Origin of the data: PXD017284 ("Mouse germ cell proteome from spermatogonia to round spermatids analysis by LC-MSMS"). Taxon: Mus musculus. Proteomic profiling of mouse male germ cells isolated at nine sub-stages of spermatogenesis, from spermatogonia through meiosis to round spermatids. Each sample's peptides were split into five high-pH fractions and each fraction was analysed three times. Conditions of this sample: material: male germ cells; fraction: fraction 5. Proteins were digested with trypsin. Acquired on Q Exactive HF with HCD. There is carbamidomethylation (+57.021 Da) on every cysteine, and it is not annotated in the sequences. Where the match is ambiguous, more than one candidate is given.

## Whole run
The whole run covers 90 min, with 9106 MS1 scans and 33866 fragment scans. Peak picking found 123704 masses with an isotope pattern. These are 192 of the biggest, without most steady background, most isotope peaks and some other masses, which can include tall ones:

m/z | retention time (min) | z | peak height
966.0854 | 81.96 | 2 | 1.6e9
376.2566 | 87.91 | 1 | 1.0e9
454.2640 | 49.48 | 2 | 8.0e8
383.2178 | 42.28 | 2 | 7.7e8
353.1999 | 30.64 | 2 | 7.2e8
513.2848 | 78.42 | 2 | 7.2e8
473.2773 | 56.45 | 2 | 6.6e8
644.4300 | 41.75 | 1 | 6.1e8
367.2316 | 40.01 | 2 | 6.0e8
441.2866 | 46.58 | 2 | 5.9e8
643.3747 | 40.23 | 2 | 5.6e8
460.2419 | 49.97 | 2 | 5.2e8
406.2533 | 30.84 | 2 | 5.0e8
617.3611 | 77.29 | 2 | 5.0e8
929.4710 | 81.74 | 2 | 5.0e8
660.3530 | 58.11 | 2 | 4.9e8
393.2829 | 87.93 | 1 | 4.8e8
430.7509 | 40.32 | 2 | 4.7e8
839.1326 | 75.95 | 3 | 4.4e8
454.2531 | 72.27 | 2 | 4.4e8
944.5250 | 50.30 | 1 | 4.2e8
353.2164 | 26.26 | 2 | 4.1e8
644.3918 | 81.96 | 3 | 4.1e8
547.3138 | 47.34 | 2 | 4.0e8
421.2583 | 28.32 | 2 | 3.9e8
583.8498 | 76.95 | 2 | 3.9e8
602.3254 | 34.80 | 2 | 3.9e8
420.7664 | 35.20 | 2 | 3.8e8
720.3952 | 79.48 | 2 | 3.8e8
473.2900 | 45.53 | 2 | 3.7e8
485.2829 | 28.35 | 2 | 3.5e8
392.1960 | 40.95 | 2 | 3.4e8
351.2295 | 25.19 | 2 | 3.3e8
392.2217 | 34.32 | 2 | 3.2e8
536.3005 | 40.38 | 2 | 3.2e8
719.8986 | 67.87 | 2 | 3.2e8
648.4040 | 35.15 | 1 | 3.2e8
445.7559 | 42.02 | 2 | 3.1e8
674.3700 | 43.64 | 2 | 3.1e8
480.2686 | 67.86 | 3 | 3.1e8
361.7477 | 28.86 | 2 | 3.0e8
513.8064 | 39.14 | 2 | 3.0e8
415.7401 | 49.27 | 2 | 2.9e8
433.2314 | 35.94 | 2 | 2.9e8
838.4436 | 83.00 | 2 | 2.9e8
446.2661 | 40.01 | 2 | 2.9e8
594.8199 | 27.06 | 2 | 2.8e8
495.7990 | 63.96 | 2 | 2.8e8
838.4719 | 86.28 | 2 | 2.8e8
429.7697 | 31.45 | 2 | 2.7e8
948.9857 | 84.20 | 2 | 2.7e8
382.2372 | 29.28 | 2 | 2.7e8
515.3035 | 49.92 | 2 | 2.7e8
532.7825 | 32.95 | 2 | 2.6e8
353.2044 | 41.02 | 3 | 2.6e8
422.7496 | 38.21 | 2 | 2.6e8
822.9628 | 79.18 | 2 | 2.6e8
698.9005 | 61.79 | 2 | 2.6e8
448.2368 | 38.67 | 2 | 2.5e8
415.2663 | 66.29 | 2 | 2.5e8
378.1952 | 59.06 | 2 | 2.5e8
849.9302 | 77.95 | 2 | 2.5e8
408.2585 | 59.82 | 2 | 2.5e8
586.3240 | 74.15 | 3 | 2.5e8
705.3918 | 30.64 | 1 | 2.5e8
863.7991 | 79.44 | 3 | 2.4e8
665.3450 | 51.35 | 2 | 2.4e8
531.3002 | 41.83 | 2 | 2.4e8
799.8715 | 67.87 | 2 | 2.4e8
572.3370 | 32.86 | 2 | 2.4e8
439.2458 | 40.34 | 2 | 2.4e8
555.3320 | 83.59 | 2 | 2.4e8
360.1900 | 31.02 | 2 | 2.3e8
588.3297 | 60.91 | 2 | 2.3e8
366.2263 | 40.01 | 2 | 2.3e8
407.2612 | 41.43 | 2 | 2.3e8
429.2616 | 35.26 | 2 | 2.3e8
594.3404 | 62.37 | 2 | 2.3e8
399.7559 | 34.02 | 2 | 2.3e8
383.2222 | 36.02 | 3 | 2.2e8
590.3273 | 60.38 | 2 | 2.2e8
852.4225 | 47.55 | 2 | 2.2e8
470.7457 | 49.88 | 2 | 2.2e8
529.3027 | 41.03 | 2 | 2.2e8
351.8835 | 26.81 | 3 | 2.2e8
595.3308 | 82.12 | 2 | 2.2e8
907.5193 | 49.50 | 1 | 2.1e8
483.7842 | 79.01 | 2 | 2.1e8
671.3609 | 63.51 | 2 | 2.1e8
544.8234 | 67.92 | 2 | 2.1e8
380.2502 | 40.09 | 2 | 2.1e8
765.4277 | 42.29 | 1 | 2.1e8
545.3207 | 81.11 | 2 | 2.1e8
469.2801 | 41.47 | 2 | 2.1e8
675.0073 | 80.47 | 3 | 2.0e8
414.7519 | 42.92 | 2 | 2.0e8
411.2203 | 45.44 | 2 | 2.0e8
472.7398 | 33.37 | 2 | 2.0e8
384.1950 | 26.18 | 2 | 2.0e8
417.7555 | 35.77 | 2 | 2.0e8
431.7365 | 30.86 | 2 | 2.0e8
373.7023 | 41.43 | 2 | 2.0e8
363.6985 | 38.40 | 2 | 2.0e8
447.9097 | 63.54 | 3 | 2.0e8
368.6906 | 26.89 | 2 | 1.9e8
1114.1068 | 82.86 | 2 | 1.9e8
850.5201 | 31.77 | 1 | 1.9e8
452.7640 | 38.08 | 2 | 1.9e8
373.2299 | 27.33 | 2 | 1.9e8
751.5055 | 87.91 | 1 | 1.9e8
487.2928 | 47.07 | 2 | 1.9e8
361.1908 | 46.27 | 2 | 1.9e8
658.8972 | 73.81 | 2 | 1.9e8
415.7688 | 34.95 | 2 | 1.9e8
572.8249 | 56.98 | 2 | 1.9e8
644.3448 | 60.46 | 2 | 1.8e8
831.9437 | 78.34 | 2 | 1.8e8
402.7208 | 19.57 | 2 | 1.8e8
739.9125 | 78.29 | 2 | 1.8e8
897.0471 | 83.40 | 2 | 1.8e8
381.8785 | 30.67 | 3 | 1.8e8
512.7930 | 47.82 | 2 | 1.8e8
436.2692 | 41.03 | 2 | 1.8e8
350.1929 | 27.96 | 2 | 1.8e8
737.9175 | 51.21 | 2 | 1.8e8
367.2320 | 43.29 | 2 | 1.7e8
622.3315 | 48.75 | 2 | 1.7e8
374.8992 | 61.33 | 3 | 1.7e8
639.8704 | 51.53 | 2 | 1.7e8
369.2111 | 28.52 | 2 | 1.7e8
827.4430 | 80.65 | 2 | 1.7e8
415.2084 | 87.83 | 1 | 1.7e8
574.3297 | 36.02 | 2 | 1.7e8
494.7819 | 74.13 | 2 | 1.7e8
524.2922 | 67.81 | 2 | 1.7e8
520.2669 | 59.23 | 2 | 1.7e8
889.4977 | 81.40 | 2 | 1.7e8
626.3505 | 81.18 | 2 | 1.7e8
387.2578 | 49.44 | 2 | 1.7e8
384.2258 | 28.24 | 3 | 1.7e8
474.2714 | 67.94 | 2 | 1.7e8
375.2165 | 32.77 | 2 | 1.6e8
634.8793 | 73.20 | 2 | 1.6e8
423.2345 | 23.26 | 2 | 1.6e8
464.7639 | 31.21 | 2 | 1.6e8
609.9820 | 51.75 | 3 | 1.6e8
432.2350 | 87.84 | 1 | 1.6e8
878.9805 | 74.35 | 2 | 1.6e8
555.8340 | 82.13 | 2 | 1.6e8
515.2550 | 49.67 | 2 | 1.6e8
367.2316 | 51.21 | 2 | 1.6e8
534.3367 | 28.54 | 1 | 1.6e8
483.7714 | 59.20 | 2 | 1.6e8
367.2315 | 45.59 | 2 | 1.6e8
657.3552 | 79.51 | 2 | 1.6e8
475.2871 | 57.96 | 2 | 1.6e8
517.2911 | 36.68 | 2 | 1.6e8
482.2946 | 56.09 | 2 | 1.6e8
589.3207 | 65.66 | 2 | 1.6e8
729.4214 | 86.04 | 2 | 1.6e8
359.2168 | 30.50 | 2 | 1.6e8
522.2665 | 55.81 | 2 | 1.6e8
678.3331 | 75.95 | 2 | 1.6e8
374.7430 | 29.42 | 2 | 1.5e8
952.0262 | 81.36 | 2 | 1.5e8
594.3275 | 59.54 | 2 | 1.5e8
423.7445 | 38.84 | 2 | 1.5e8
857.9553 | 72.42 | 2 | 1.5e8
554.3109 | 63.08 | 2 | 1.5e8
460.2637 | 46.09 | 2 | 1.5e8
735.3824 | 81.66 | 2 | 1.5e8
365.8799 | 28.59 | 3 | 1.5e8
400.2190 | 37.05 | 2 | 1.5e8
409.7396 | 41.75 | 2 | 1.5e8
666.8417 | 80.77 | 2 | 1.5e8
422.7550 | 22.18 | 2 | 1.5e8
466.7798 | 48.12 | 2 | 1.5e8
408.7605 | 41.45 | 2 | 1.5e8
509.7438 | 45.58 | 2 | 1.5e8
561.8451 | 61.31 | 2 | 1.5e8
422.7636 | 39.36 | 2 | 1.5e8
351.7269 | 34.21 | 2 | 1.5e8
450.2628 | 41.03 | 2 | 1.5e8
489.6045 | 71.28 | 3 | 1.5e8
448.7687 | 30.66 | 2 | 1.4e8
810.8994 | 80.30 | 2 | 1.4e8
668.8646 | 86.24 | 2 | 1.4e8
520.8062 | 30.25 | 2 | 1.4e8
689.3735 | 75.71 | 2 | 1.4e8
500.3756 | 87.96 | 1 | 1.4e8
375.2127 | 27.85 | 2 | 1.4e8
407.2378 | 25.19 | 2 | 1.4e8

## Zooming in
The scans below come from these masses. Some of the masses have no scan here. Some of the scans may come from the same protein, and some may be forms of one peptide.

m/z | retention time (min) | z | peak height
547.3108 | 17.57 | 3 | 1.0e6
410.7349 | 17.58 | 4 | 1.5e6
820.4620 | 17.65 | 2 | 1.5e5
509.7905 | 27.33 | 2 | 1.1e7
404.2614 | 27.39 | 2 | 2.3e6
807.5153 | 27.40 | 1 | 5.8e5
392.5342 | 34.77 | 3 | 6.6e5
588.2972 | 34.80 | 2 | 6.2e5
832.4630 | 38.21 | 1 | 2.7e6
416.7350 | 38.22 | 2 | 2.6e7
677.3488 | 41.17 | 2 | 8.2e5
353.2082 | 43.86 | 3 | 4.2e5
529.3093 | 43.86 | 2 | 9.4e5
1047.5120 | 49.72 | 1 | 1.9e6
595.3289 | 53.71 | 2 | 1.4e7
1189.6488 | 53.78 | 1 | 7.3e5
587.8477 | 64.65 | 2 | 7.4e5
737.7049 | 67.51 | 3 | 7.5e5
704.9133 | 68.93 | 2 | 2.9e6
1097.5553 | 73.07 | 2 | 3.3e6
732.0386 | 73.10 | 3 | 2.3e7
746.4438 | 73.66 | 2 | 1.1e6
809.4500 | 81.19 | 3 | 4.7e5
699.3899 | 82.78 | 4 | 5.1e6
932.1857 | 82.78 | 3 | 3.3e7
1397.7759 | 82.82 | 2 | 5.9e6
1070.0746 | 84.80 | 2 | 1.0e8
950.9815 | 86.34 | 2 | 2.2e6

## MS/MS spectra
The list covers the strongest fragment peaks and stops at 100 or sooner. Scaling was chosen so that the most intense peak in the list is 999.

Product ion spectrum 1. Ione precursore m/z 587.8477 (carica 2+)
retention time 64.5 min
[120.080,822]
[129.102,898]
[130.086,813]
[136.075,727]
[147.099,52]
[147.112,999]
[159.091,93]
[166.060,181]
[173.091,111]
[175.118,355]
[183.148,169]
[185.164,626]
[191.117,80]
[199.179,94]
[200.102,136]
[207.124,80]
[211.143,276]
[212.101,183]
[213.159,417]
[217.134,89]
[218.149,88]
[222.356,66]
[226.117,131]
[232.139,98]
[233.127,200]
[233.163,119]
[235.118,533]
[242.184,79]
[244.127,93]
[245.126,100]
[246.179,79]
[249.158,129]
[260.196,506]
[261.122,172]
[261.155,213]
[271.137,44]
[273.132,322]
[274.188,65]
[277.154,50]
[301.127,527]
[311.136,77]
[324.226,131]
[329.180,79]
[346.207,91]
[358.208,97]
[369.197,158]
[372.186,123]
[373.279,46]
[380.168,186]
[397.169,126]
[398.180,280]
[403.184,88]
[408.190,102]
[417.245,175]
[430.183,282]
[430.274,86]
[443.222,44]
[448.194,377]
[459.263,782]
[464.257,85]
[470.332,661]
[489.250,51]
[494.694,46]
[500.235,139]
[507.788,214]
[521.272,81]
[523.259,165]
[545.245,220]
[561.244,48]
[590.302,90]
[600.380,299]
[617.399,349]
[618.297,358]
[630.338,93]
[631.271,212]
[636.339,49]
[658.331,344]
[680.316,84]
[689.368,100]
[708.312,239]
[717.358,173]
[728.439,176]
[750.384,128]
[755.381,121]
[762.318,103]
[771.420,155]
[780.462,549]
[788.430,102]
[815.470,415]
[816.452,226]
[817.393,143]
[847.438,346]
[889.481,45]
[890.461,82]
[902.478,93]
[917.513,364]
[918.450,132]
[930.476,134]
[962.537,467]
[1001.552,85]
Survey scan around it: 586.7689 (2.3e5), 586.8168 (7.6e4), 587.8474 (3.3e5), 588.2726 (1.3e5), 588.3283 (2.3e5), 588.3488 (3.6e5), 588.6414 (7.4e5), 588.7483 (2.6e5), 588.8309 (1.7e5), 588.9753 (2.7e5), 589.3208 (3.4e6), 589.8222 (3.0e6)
Interpreted peaks: Imm-F 120.080, y1 175.118, a2 185.164, b2 213.159, y2 274.188, y4 430.274, y6 600.380, y7 728.439, y8 815.470, y9 962.537
Candidate peptides:
1) VLFSQGLGVVR (prob. 95%)
From: Glycerol-3-phosphate acyltransferase 2, mitochondrial (Gpat2, Q14DK4)

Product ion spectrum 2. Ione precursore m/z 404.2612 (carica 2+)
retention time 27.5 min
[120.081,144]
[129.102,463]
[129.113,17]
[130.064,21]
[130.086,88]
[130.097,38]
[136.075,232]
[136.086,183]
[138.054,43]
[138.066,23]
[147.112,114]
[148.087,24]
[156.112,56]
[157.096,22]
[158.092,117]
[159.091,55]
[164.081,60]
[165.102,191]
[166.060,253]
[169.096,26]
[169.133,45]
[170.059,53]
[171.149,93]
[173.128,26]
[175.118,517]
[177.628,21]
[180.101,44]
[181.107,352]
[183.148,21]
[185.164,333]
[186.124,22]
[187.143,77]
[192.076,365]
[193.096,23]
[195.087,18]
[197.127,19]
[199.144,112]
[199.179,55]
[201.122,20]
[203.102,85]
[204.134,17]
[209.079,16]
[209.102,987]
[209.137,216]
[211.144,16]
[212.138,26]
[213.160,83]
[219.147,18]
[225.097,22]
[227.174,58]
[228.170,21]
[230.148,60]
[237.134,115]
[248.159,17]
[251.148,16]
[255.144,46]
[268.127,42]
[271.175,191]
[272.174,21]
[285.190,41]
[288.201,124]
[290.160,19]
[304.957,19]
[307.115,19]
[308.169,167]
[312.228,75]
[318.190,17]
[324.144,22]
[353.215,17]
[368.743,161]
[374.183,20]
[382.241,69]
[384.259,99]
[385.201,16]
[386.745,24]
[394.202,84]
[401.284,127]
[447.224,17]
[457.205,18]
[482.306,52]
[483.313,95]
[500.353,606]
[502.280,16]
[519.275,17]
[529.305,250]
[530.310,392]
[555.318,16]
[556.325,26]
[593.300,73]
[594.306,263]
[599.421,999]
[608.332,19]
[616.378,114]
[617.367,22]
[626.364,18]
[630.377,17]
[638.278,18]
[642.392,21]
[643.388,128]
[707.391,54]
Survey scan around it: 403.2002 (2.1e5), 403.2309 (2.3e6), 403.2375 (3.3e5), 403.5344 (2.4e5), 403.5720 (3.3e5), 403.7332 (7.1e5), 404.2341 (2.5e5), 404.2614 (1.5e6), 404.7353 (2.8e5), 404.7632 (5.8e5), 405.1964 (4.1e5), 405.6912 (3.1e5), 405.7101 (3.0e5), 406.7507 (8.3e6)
Interpreted peaks: Imm-R 129.113, y1-NH3 158.092, internal VV-CO 171.149, y1 175.118, a2 181.107, internal VL-CO 185.164, internal VV 199.144, internal LL-CO 199.179, b2 209.102, internal HV-CO 209.137, internal VL 213.160, internal LL 227.174, internal HV 237.134, y2-NH3 271.175, y2 288.201, b3-H2O 290.160, b3 308.169, internal VVL 312.228, y6^2+ 368.743, y3-NH3 384.259, y3 401.284, y4 500.353, y5 599.421
Candidate peptides:
1) AHVVLLR (prob. 99%)
From: Glycerol-3-phosphate acyltransferase 2, mitochondrial (Gpat2, Q14DK4)

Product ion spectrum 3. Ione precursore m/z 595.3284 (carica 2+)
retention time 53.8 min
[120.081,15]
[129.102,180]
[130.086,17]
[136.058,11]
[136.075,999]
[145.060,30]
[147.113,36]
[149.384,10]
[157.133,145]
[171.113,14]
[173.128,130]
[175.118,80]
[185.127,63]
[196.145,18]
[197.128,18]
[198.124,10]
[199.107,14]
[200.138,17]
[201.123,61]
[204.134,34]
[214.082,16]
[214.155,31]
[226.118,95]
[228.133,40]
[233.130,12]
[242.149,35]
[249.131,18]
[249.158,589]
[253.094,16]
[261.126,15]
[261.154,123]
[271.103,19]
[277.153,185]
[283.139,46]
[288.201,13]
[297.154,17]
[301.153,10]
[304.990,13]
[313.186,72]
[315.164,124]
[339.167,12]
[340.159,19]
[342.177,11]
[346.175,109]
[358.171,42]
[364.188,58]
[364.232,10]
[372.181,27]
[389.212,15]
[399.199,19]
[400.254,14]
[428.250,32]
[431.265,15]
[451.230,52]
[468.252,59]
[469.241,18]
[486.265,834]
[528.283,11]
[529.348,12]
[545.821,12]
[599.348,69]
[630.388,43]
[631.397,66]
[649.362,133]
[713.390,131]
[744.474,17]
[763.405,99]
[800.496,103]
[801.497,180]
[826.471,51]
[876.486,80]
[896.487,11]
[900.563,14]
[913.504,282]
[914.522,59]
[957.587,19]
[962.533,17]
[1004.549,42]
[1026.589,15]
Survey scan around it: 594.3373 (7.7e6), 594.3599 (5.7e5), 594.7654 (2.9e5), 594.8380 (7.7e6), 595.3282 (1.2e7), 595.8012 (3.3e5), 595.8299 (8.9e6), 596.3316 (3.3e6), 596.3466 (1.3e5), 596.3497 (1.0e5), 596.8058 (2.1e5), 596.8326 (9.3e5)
Interpreted peaks: y1-H2O 129.102, y1-NH3 130.086, Imm-Y 136.075, y1 147.113, internal LS-CO 173.128, internal PQ-CO 198.124, internal IN-CO 200.138, internal LS 201.123, y2 204.134, internal PQ 226.118, internal IN 228.133, a2 249.158, y3 261.154, b2 277.153, internal PQG 283.139, internal SIN-H2O 297.154, internal SIN 315.164, internal PQGG 340.159, b3-H2O 346.175, b3 364.188, y4 389.212, internal LSIN 428.250, y5-NH3 469.241, y5 486.265, y6 599.348, y7 713.390, y8 826.471, y9-NH3 896.487, y9 913.504, y10 1026.589
Candidate peptides:
1) YLSINIPQGGK (prob. 99%)
From: Ubiquitin carboxyl-terminal hydrolase 26 (Usp26, Q99MX1)

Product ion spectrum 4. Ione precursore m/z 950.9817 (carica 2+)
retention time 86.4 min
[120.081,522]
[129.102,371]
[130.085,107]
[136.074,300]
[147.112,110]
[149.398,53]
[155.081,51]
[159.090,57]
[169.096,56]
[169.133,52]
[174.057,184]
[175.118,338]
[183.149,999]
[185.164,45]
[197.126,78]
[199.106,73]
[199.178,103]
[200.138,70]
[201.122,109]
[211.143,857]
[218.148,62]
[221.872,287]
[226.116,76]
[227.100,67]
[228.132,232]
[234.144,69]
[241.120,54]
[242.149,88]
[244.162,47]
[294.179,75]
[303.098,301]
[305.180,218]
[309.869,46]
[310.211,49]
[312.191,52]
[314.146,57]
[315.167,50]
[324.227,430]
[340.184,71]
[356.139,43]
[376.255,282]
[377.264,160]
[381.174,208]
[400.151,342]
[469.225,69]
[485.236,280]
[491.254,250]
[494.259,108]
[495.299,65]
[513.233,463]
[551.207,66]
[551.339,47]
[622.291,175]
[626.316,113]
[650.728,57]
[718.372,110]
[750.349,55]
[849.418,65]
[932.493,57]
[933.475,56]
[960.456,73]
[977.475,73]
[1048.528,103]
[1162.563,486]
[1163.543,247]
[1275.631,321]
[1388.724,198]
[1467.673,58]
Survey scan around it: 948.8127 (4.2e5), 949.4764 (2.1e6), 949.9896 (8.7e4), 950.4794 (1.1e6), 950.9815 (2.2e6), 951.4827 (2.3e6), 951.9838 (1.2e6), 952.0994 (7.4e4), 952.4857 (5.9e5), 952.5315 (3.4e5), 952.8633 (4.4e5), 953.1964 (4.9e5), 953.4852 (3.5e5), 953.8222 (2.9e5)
Interpreted peaks: y1-H2O 129.102, y1-NH3 130.085, y1 147.112, Imm-W 159.090, b1 174.057, y2-H2O 200.138, y2-NH3 201.122, y2 218.148, b2 303.098, y3 305.180, internal NAQ 314.146, internal PIL 324.227, internal EPI 340.184, b3 400.151, a4 485.236, y4 491.254, b4 513.233, y5 622.291, b5 626.316, y6 750.349, y7 849.418, y8-NH3 960.456, y8 977.475, y9 1048.528, y10 1162.563, y11 1275.631, y12 1388.724
Candidate peptides:
1) [+42.0106]-MEPILINAQVQMWSAK (prob. 99%)
From: Ubiquitin carboxyl-terminal hydrolase 26 (Usp26, Q99MX1)

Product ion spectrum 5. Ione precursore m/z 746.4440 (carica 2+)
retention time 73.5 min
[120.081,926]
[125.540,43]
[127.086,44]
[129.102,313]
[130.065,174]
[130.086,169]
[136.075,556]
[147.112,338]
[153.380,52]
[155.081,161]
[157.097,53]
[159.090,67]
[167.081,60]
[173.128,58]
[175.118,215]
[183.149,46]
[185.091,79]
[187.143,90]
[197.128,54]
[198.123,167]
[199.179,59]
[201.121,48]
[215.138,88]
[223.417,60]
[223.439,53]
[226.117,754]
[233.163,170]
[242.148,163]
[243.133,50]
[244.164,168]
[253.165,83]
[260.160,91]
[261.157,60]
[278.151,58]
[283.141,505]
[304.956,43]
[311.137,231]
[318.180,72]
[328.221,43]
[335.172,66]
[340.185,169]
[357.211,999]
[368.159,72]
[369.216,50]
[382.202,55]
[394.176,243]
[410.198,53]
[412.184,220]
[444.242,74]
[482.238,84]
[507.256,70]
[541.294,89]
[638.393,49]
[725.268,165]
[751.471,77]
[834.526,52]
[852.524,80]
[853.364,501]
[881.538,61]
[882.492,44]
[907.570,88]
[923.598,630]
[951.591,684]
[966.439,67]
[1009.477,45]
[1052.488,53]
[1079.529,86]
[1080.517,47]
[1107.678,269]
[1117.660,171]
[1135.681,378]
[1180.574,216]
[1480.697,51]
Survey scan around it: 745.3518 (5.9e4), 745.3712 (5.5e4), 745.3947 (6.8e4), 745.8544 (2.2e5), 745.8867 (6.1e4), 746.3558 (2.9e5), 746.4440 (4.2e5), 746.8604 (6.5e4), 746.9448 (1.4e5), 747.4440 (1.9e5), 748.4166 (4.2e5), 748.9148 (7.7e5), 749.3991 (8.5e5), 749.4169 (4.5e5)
Interpreted peaks: y2-H2O 242.148, y2-NH3 243.133, b2-NH3 253.165, y2 260.160, internal LLT 328.221, y3-NH3 340.185, y3 357.211, internal PSPQ 410.198, y4 444.242, y5 541.294, b6 638.393, b7 751.471, b8 852.524, a9 923.598, b9 951.591, a11 1107.678, b11-H2O 1117.660, b11 1135.681
Candidate peptides:
1) IRPTGLLTVPSPQI (prob. 99%)
From: TBC domain-containing protein kinase-like protein (Tbck, Q8BM85)

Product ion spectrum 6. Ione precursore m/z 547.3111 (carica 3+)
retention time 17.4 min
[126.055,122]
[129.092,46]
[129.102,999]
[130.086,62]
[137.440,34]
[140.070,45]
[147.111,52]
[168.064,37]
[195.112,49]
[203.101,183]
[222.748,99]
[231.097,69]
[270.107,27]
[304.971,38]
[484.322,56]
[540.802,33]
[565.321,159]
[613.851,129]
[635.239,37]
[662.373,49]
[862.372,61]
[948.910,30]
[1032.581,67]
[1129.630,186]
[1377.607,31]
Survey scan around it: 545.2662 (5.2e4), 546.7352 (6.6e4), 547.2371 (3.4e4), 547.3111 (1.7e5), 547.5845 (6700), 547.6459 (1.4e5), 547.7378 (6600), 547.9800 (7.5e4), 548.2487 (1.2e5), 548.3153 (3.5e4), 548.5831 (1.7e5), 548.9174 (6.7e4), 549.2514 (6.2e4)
Interpreted peaks: y1-H2O 129.102, y1-NH3 130.086, y1 147.111, y10^2+ 565.321, y11^2+ 613.851, y12^2+ 662.373, y9 1032.581, y10 1129.630
Candidate peptides:
1) STKPPPPLRPGEHVK (prob. 90%)
From: Ubiquitin carboxyl-terminal hydrolase 26 (Usp26, Q99MX1)

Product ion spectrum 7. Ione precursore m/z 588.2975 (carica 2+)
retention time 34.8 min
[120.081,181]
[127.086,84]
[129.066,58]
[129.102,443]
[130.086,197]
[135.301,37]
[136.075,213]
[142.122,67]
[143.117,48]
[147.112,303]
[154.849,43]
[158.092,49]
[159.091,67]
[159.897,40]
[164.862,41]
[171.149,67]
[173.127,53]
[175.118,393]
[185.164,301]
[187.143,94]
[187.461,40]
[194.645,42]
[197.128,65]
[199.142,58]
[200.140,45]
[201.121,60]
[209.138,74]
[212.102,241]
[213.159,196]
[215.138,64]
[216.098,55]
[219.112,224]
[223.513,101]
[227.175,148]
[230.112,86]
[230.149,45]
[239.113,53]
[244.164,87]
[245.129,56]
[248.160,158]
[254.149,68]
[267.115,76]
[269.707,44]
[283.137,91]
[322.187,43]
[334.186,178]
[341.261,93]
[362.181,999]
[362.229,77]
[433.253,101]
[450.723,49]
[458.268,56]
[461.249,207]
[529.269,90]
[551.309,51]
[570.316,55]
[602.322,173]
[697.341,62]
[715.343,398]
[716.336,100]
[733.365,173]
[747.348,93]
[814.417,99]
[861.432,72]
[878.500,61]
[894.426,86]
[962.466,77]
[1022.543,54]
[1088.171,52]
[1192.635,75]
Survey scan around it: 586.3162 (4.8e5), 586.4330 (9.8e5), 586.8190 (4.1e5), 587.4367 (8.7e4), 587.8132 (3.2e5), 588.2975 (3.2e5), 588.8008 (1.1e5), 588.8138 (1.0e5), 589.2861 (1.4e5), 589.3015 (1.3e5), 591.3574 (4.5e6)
Interpreted peaks: y1-H2O 129.102, y1-NH3 130.086, y1 147.112, Imm-W 159.091, a2 197.128, y2-H2O 230.149, y2 248.160, a3 334.186, b3 362.181, a4 433.253, b4 461.249, y5 529.269, y6-H2O 697.341, y6 715.343, y7 814.417
Candidate peptides:
1) [-17.0265]-QIHVWSGHTK (prob. 99%)
From: Pre-mRNA-processing factor 17 (Cdc40, Q9DC48)
Probably co-isolated: VLTQMGSPSVR/2 at m/z 587.81, with y1 175.118, b2 213.159, y4 458.268, y6 602.322, y7 733.365, y9 962.466

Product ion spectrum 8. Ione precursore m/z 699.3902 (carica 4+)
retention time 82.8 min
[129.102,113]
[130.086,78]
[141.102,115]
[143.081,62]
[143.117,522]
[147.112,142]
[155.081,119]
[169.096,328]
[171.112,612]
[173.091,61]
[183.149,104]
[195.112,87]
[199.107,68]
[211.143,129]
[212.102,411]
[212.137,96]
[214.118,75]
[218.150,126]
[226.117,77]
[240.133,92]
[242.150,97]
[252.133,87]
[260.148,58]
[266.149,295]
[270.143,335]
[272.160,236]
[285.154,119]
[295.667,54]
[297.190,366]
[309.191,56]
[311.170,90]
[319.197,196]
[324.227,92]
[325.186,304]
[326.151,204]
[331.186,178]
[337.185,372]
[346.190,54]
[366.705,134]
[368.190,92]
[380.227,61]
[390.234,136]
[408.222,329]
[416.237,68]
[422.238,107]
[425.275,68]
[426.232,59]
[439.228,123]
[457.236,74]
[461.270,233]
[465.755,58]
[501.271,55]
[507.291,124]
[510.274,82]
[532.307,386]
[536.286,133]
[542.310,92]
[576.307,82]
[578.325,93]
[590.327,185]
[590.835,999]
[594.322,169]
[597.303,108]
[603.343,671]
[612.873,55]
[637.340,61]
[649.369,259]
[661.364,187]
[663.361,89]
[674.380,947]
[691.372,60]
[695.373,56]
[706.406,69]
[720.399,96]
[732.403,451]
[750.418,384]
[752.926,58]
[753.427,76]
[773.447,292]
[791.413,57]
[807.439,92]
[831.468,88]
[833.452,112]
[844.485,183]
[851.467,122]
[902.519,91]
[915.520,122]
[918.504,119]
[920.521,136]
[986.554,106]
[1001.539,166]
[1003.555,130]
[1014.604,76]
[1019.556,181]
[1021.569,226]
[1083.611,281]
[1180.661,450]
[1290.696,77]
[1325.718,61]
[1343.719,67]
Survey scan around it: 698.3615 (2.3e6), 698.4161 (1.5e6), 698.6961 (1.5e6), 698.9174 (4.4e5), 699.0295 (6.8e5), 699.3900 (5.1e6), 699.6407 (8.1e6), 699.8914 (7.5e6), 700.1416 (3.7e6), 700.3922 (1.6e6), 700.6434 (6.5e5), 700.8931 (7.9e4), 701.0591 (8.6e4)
Interpreted peaks: y1-H2O 129.102, y1-NH3 130.086, internal PA-CO 141.102, internal AA 143.081, a2 143.117, y1 147.112, internal PG 155.081, internal PA 169.096, b2 171.112, internal AT 173.091, internal PL-CO 183.149, internal PP 195.112, internal TP 199.107, internal PL 211.143, internal PGG 212.102, internal AAA 214.118, y2 218.150, internal PAA 240.133, internal AAV 242.150, internal TPA-H2O 252.133, internal PPA 266.149, internal TPA 270.143, b3 272.160, internal AAAA 285.154, internal PAAA 311.170, y3 319.197, internal PLL 324.227, internal PGGL 325.186, internal PPM 326.151, internal PPAA 337.185, y4 390.234, internal PPAAA 408.222, internal PGGLP 422.238, internal PLLT 425.275, y5 461.270, internal PPAAAV 507.291, y6 532.307, internal PPMPL 536.286, y13^2+ 542.310, y14^2+ 590.835, b6 597.303, y7 603.343, internal PPMPLL 649.369, y8 674.380, y18^2+ 752.926, y18^2+ iso1 753.427, y9 773.447, b8 807.439, y10 844.485, b9-H2O 902.519, y11 915.520, b9 920.521, y12 986.554, b10-H2O 1003.555, b10 1021.569, y13 1083.611, y14 1180.661, b13 1290.696
Candidate peptides:
1) AVTPPMPLLTPATPGGLPPAAAVAAAAATAK (prob. 99%)
From: Poly(U)-binding-splicing factor PUF60 (Puf60, Q3UEB3)

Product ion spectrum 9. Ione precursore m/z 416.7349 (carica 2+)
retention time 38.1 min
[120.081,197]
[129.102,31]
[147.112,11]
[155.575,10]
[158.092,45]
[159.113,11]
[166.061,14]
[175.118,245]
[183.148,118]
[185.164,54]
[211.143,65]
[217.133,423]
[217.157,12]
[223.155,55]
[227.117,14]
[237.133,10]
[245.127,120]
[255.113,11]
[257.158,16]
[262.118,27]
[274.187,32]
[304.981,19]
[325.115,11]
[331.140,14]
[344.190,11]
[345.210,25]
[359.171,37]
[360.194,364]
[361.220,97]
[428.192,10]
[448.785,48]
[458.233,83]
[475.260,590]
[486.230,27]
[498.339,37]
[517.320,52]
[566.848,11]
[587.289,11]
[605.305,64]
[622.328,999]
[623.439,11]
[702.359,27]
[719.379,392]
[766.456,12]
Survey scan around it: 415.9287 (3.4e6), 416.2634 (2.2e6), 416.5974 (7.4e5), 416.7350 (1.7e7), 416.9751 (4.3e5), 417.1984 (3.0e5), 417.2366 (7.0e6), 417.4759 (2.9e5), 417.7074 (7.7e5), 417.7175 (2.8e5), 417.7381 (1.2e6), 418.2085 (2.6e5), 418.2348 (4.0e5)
Interpreted peaks: Imm-F 120.081, y1-NH3 158.092, y1 175.118, a2 183.148, b2 211.143, internal PF-CO 217.133, internal PF 245.127, y2-NH3 257.158, internal FN 262.118, y2 274.187, y3-NH3 344.190, internal PFN 359.171, y6^2+ 360.194, y3 361.220, y4-NH3 458.233, y4 475.260, y5-NH3 605.305, y5 622.328, y6-NH3 702.359, y6 719.379
Candidate peptides:
1) LPFNSVR (prob. 99%)
From: Ubiquitin carboxyl-terminal hydrolase 26 (Usp26, Q99MX1)

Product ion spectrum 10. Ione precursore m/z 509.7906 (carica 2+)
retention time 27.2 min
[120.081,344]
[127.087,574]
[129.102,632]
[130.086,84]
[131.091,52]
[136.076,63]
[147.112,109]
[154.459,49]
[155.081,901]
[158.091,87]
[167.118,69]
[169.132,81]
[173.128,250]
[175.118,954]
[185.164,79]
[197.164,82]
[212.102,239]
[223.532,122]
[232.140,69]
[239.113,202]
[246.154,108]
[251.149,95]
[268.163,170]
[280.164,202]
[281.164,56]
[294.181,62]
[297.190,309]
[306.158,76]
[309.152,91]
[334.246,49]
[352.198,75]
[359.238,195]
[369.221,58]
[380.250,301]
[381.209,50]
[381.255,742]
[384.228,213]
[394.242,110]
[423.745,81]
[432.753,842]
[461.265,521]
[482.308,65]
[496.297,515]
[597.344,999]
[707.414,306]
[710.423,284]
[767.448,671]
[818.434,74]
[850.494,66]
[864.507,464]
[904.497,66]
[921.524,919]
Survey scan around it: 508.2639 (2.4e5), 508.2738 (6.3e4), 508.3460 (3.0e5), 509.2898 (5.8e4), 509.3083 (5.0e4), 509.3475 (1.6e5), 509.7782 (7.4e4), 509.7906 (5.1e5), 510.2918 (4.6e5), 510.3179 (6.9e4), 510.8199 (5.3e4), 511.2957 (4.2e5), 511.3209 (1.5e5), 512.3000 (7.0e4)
Interpreted peaks: a2 127.087, b2 155.081, y1-NH3 158.091, y1 175.118, internal GPG 212.102, internal TH 239.113, y2 246.154, internal HL 251.149, internal PGL 268.163, b4 309.152, internal LTH 352.198, y3 359.238, y7^2+ 384.228, y8-H2O^2+ 423.745, y8^2+ 432.753, y9^2+ 461.265, y4 496.297, y5 597.344, y6 710.423, y7 767.448, y8 864.507, y9-NH3 904.497, y9 921.524
Candidate peptides:
1) PGPGLTHLAR (prob. 99%)
From: Glycerol-3-phosphate acyltransferase 2, mitochondrial (Gpat2, Q14DK4)

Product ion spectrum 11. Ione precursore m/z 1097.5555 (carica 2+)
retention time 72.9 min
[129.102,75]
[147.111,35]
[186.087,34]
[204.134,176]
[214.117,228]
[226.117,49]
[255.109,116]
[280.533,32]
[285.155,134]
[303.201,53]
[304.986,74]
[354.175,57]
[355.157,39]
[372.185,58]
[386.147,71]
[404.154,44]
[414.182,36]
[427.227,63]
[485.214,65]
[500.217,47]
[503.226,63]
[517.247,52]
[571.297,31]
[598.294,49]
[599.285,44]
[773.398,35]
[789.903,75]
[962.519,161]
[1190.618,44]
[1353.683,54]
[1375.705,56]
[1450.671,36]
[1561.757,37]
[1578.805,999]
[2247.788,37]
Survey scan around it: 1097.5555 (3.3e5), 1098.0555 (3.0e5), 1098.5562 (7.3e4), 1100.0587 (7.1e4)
Interpreted peaks: y1-H2O 129.102, y1 147.111, internal NA 186.087, y2 204.134, b2 214.117, internal PQ 226.117, b3 285.155, y3 303.201, b4-H2O 354.175, b4-NH3 355.157, b4 372.185, b5-H2O 485.214, b5 503.226, b6-H2O 598.294, b6-NH3 599.285, y13^2+ 789.903, y8 962.519, y10 1190.618, y11 1353.683, y13-NH3 1561.757, y13 1578.805
Candidate peptides:
1) VNASMLPQYIDRPVCFVGK (prob. 99%)
From: Replication protein A 14 kDa subunit (Rpa3, Q9CQ71)

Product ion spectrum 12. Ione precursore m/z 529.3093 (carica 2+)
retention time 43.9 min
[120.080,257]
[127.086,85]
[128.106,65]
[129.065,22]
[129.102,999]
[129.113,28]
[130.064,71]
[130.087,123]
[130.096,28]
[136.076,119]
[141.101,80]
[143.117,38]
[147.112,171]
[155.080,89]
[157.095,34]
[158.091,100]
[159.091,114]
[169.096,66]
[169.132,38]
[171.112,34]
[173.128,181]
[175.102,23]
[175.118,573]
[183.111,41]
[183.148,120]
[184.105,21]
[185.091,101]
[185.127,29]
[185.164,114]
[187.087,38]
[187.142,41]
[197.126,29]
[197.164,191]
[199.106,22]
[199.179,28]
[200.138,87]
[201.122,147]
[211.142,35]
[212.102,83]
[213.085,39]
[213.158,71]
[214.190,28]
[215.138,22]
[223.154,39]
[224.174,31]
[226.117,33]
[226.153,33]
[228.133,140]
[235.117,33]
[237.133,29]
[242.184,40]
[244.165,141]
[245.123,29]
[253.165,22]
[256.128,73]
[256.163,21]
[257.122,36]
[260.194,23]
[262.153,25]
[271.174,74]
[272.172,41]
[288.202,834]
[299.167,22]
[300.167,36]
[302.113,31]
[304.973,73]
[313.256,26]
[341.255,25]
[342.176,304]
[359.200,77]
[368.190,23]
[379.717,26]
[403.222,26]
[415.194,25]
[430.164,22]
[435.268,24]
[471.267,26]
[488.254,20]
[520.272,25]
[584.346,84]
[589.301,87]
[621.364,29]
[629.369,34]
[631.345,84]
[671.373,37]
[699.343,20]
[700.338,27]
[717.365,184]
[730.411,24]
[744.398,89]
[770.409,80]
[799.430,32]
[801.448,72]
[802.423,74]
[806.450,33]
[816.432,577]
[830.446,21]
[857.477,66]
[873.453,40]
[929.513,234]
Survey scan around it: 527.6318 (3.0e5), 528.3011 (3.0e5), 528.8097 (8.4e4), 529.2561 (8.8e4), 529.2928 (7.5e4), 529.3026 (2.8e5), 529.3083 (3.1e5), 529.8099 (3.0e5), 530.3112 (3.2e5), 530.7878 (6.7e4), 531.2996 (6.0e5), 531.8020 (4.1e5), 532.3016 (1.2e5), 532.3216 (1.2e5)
Interpreted peaks: Imm-R 129.113, y1-NH3 158.091, Imm-W 159.091, y1 175.118, a2 214.190, b2-H2O 224.174, b4-H2O^2+ 226.153, b2 242.184, y2-NH3 271.174, y2 288.202, a3 313.256, b3 341.255, y3 403.222, internal WDI 415.194, y4 589.301, y5-H2O 699.343, y5-NH3 700.338, y5 717.365, b6 770.409, y6 816.432, y7 929.513
Candidate peptides:
1) KIVQWDIR (prob. 99%)
From: Pre-mRNA-processing factor 17 (Cdc40, Q9DC48)

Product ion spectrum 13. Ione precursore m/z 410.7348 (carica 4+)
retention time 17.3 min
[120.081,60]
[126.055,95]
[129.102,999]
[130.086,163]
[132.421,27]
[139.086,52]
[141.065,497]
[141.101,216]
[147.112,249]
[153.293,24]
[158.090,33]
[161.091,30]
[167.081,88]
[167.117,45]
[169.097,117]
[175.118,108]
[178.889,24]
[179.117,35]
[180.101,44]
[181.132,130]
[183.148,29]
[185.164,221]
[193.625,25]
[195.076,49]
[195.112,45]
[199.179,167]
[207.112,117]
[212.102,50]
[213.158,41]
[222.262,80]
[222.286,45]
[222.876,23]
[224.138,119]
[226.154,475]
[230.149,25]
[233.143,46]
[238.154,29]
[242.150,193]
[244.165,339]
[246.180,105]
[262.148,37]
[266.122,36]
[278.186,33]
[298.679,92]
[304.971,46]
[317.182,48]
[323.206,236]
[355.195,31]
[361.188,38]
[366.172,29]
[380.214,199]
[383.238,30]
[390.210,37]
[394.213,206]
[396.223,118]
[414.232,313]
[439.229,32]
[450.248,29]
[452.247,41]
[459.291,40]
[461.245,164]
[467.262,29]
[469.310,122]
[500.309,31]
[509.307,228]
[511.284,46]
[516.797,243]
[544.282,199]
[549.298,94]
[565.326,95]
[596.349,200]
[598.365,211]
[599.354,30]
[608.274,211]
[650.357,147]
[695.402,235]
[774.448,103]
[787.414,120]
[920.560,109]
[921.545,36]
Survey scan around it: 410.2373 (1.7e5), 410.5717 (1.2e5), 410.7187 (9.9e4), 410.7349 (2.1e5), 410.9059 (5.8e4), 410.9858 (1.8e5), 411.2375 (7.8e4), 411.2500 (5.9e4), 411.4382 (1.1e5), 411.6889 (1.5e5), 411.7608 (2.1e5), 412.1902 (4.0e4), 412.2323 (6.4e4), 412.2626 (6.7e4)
Interpreted peaks: y1-H2O 129.102, y1-NH3 130.086, y1 147.112, a2 161.091, y2 246.180, b3 317.182, y3 383.238, b4-H2O 396.223, b4 414.232, b5 511.284, y9^2+ 516.797, y10^2+ 565.326
Candidate peptides:
1) STKPPPPLRPGEHVK (prob. 99%)
From: Ubiquitin carboxyl-terminal hydrolase 26 (Usp26, Q99MX1)

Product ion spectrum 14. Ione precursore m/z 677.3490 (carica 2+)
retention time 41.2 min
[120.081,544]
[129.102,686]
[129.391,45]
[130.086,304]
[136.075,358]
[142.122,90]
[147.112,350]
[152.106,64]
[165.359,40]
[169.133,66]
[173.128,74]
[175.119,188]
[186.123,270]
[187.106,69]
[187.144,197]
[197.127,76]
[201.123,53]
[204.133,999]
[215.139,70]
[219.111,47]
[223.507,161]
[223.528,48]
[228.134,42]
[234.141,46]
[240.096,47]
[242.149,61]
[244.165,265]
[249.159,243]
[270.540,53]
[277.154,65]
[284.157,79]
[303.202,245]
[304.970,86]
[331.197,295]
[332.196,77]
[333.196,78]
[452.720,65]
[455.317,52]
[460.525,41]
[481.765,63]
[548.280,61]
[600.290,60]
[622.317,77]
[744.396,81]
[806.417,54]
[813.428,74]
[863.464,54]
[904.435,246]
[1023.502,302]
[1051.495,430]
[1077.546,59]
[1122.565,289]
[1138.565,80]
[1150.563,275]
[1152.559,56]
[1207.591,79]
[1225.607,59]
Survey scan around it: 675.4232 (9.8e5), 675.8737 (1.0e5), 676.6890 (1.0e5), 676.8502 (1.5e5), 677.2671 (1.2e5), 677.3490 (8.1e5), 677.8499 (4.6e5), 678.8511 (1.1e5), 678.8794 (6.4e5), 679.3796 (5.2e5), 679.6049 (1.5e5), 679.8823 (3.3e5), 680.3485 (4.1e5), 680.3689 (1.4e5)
Relative to scan 11, this peptide measures about 840.41 Da lighter. The peaks in common include that scan's y1, y2 and y3.
Interpreted peaks: Imm-F 120.081, y1-H2O 129.102, y1-NH3 130.086, Imm-Y 136.075, y1 147.112, internal PV-CO 169.133, y2-H2O 186.123, y2-NH3 187.106, internal PV 197.127, y2 204.133, a2 249.159, b2 277.154, y3 303.202, b7^2+ 452.720, y8^2+ 481.765, b4 548.280, b6 744.396, y7 806.417, b7 904.435, a8 1023.502, b8 1051.495, y9 1077.546, a9 1122.565, b9 1150.563, b10 1207.591
Candidate peptides:
1) YIDRPVCFVGK (prob. 99%)
From: Replication protein A 14 kDa subunit (Rpa3, Q9CQ71)

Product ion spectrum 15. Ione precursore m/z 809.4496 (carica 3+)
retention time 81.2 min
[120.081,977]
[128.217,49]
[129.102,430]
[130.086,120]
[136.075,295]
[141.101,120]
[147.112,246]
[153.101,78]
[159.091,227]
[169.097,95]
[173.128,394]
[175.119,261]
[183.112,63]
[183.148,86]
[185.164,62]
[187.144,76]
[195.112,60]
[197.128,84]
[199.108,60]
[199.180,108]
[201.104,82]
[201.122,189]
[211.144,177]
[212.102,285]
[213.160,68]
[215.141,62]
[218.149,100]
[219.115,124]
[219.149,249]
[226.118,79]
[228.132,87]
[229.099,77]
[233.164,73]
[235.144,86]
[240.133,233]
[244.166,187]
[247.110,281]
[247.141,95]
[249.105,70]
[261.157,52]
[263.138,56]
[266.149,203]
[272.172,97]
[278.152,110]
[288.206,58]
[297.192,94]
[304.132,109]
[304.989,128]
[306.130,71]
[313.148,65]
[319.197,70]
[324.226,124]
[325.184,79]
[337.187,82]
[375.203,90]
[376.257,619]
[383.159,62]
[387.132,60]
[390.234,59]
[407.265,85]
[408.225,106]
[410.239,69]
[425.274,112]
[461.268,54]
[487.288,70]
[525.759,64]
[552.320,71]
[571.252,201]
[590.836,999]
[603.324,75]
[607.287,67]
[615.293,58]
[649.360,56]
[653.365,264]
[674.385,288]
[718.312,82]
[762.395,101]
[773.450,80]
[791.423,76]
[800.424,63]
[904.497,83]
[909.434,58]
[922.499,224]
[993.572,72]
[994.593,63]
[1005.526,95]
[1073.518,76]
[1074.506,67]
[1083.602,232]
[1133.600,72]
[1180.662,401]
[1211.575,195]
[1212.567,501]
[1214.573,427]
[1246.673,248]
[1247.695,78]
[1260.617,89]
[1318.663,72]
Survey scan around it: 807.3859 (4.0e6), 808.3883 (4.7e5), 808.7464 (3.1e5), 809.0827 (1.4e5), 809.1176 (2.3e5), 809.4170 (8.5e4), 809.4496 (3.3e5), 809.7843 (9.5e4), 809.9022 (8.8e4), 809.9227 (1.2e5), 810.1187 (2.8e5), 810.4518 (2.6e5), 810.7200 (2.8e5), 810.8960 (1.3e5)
Relative to scan 8, the neutral mass is about 368.20 Da lighter. Shared peaks include scan 8's y3, y4, y5, y8, y9, y13, y14 and y14^2+. Moved by the same mass: scan 8's b6 to 229.099 (b2 here), b9 to 552.320 (b5 here), b10 to 653.365 (b6 here), b13 to 922.499 (b9 here).
Interpreted peaks: y1-H2O 129.102, y1-NH3 130.086, y1 147.112, a2 201.104, y2-NH3 201.122, internal PGG 212.102, y2 218.149, internal GGL 228.132, b2 229.099, internal PAA 240.133, internal PPA 266.149, internal TPGG 313.148, y3 319.197, internal PLL 324.226, internal PGGL 325.184, internal PPAA 337.187, y4 390.234, internal PPAAA 408.225, internal PAAAV 410.239, internal PLLT 425.274, y5 461.268, b5 552.320, y14^2+ 590.836, b6 653.365, y8 674.385, y9 773.450, b9-H2O 904.497, b9 922.499, y13 1083.602, b12 1133.600, y14 1180.662, b13 1246.673
Candidate peptides:
1) PMPLLTPATPGGLPPAAAVAAAAATAK (prob. 99%)
From: Poly(U)-binding-splicing factor PUF60 (Puf60, Q3UEB3)

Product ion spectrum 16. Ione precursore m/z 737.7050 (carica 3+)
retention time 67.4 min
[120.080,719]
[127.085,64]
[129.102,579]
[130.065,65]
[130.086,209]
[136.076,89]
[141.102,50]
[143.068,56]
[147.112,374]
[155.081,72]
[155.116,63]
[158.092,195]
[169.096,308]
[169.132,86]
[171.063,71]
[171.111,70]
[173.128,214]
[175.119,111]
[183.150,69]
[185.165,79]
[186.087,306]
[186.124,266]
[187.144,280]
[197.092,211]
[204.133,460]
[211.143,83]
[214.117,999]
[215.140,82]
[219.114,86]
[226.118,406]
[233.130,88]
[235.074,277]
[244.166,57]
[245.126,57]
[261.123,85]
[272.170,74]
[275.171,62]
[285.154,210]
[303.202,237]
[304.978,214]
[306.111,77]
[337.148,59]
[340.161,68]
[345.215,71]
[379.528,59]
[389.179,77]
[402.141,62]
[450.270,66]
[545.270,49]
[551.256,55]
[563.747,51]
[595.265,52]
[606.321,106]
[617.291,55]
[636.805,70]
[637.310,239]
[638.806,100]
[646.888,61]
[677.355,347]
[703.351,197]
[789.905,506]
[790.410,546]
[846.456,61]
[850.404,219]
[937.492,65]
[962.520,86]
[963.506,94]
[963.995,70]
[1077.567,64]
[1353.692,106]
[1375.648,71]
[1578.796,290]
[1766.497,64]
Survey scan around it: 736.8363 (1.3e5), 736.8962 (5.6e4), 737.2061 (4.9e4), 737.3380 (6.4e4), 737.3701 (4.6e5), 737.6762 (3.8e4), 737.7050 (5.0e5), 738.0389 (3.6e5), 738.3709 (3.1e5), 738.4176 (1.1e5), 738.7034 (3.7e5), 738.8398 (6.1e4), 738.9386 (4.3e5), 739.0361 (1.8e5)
Interpreted peaks: Imm-F 120.080, y1-H2O 129.102, y1-NH3 130.086, Imm-Y 136.076, y1 147.112, internal NA-CO 158.092, internal LP-CO 183.150, internal NA 186.087, a2 186.124, b2-NH3 197.092, y2 204.133, internal LP 211.143, b2 214.117, internal PQ 226.118, internal M[+15.9949]L-CO 233.130, internal SM[+15.9949] 235.074, internal M[+15.9949]L 261.123, b3 285.154, y3 303.202, internal ASM[+15.9949] 306.111, internal PQY 389.179, y4 450.270, internal PQYID 617.291, y11^2+ 677.355, y13^2+ 789.905, y13^2+ iso1 790.410, y8 962.520, y11 1353.692, y13 1578.796
Candidate peptides:
1) VNASM[+15.9949]LPQYIDRPVCFVGK selected as M+1 (prob. 99%)
From: Replication protein A 14 kDa subunit (Rpa3, Q9CQ71)

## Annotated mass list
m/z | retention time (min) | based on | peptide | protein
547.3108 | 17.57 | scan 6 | STKPPPPLRPGEHVK | Usp26
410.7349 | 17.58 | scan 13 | STKPPPPLRPGEHVK | Usp26
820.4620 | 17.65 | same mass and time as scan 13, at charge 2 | STKPPPPLRPGEHVK | Usp26
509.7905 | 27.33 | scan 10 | PGPGLTHLAR | Gpat2
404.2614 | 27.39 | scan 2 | AHVVLLR | Gpat2
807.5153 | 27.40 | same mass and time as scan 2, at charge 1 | AHVVLLR | Gpat2
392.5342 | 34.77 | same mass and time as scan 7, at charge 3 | [-17.0265]-QIHVWSGHTK | Cdc40
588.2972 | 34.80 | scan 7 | [-17.0265]-QIHVWSGHTK | Cdc40
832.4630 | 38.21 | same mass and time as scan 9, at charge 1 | LPFNSVR | Usp26
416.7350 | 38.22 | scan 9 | LPFNSVR | Usp26
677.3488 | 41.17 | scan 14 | YIDRPVCFVGK | Rpa3
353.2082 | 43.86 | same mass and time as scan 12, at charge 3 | KIVQWDIR | Cdc40
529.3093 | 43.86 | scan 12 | KIVQWDIR | Cdc40
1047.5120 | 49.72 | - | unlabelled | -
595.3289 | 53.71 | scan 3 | YLSINIPQGGK | Usp26
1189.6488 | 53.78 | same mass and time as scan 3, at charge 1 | YLSINIPQGGK | Usp26
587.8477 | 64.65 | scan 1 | VLFSQGLGVVR | Gpat2
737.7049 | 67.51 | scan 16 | VNASM[+15.9949]LPQYIDRPVCFVGK selected as M+1 | Rpa3
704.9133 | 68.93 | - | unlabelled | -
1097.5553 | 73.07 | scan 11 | VNASMLPQYIDRPVCFVGK | Rpa3
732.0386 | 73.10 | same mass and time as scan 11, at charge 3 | VNASMLPQYIDRPVCFVGK | Rpa3
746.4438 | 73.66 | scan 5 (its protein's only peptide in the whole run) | IRPTGLLTVPSPQI | Tbck (rests on one peptide)
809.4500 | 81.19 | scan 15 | PMPLLTPATPGGLPPAAAVAAAAATAK | Puf60
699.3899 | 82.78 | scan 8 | AVTPPMPLLTPATPGGLPPAAAVAAAAATAK | Puf60
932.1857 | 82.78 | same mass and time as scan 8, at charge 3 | AVTPPMPLLTPATPGGLPPAAAVAAAAATAK | Puf60
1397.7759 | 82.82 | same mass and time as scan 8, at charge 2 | AVTPPMPLLTPATPGGLPPAAAVAAAAATAK | Puf60
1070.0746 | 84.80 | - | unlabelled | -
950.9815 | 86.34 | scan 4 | [+42.0106]-MEPILINAQVQMWSAK | Usp26

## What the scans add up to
- Scans 1, 2 and 10: 3 peptides of Glycerol-3-phosphate acyltransferase 2, mitochondrial (Gpat2, Q14DK4). These scans cover residues 217-227, 520-526 and 538-547 of its 801 residues.
- Scans 3, 4, 6, 9 and 13: 4 peptides of Ubiquitin carboxyl-terminal hydrolase 26 (Usp26, Q99MX1). These scans cover residues 1-16, 455-465, 544-558 and 576-582 of its 835 residues.
- Scans 7 and 12: 2 peptides of Pre-mRNA-processing factor 17 (Cdc40, Q9DC48). These scans cover residues 280-289 and 399-406 of its 579 residues.
- Scans 8 and 15: 2 peptides of Poly(U)-binding-splicing factor PUF60 (Puf60, Q3UEB3). These scans cover residues 307-337 of its 564 residues.
- Scans 11, 14 and 16: 2 peptides of Replication protein A 14 kDa subunit (Rpa3, Q9CQ71). These scans cover residues 12-30 of its 121 residues.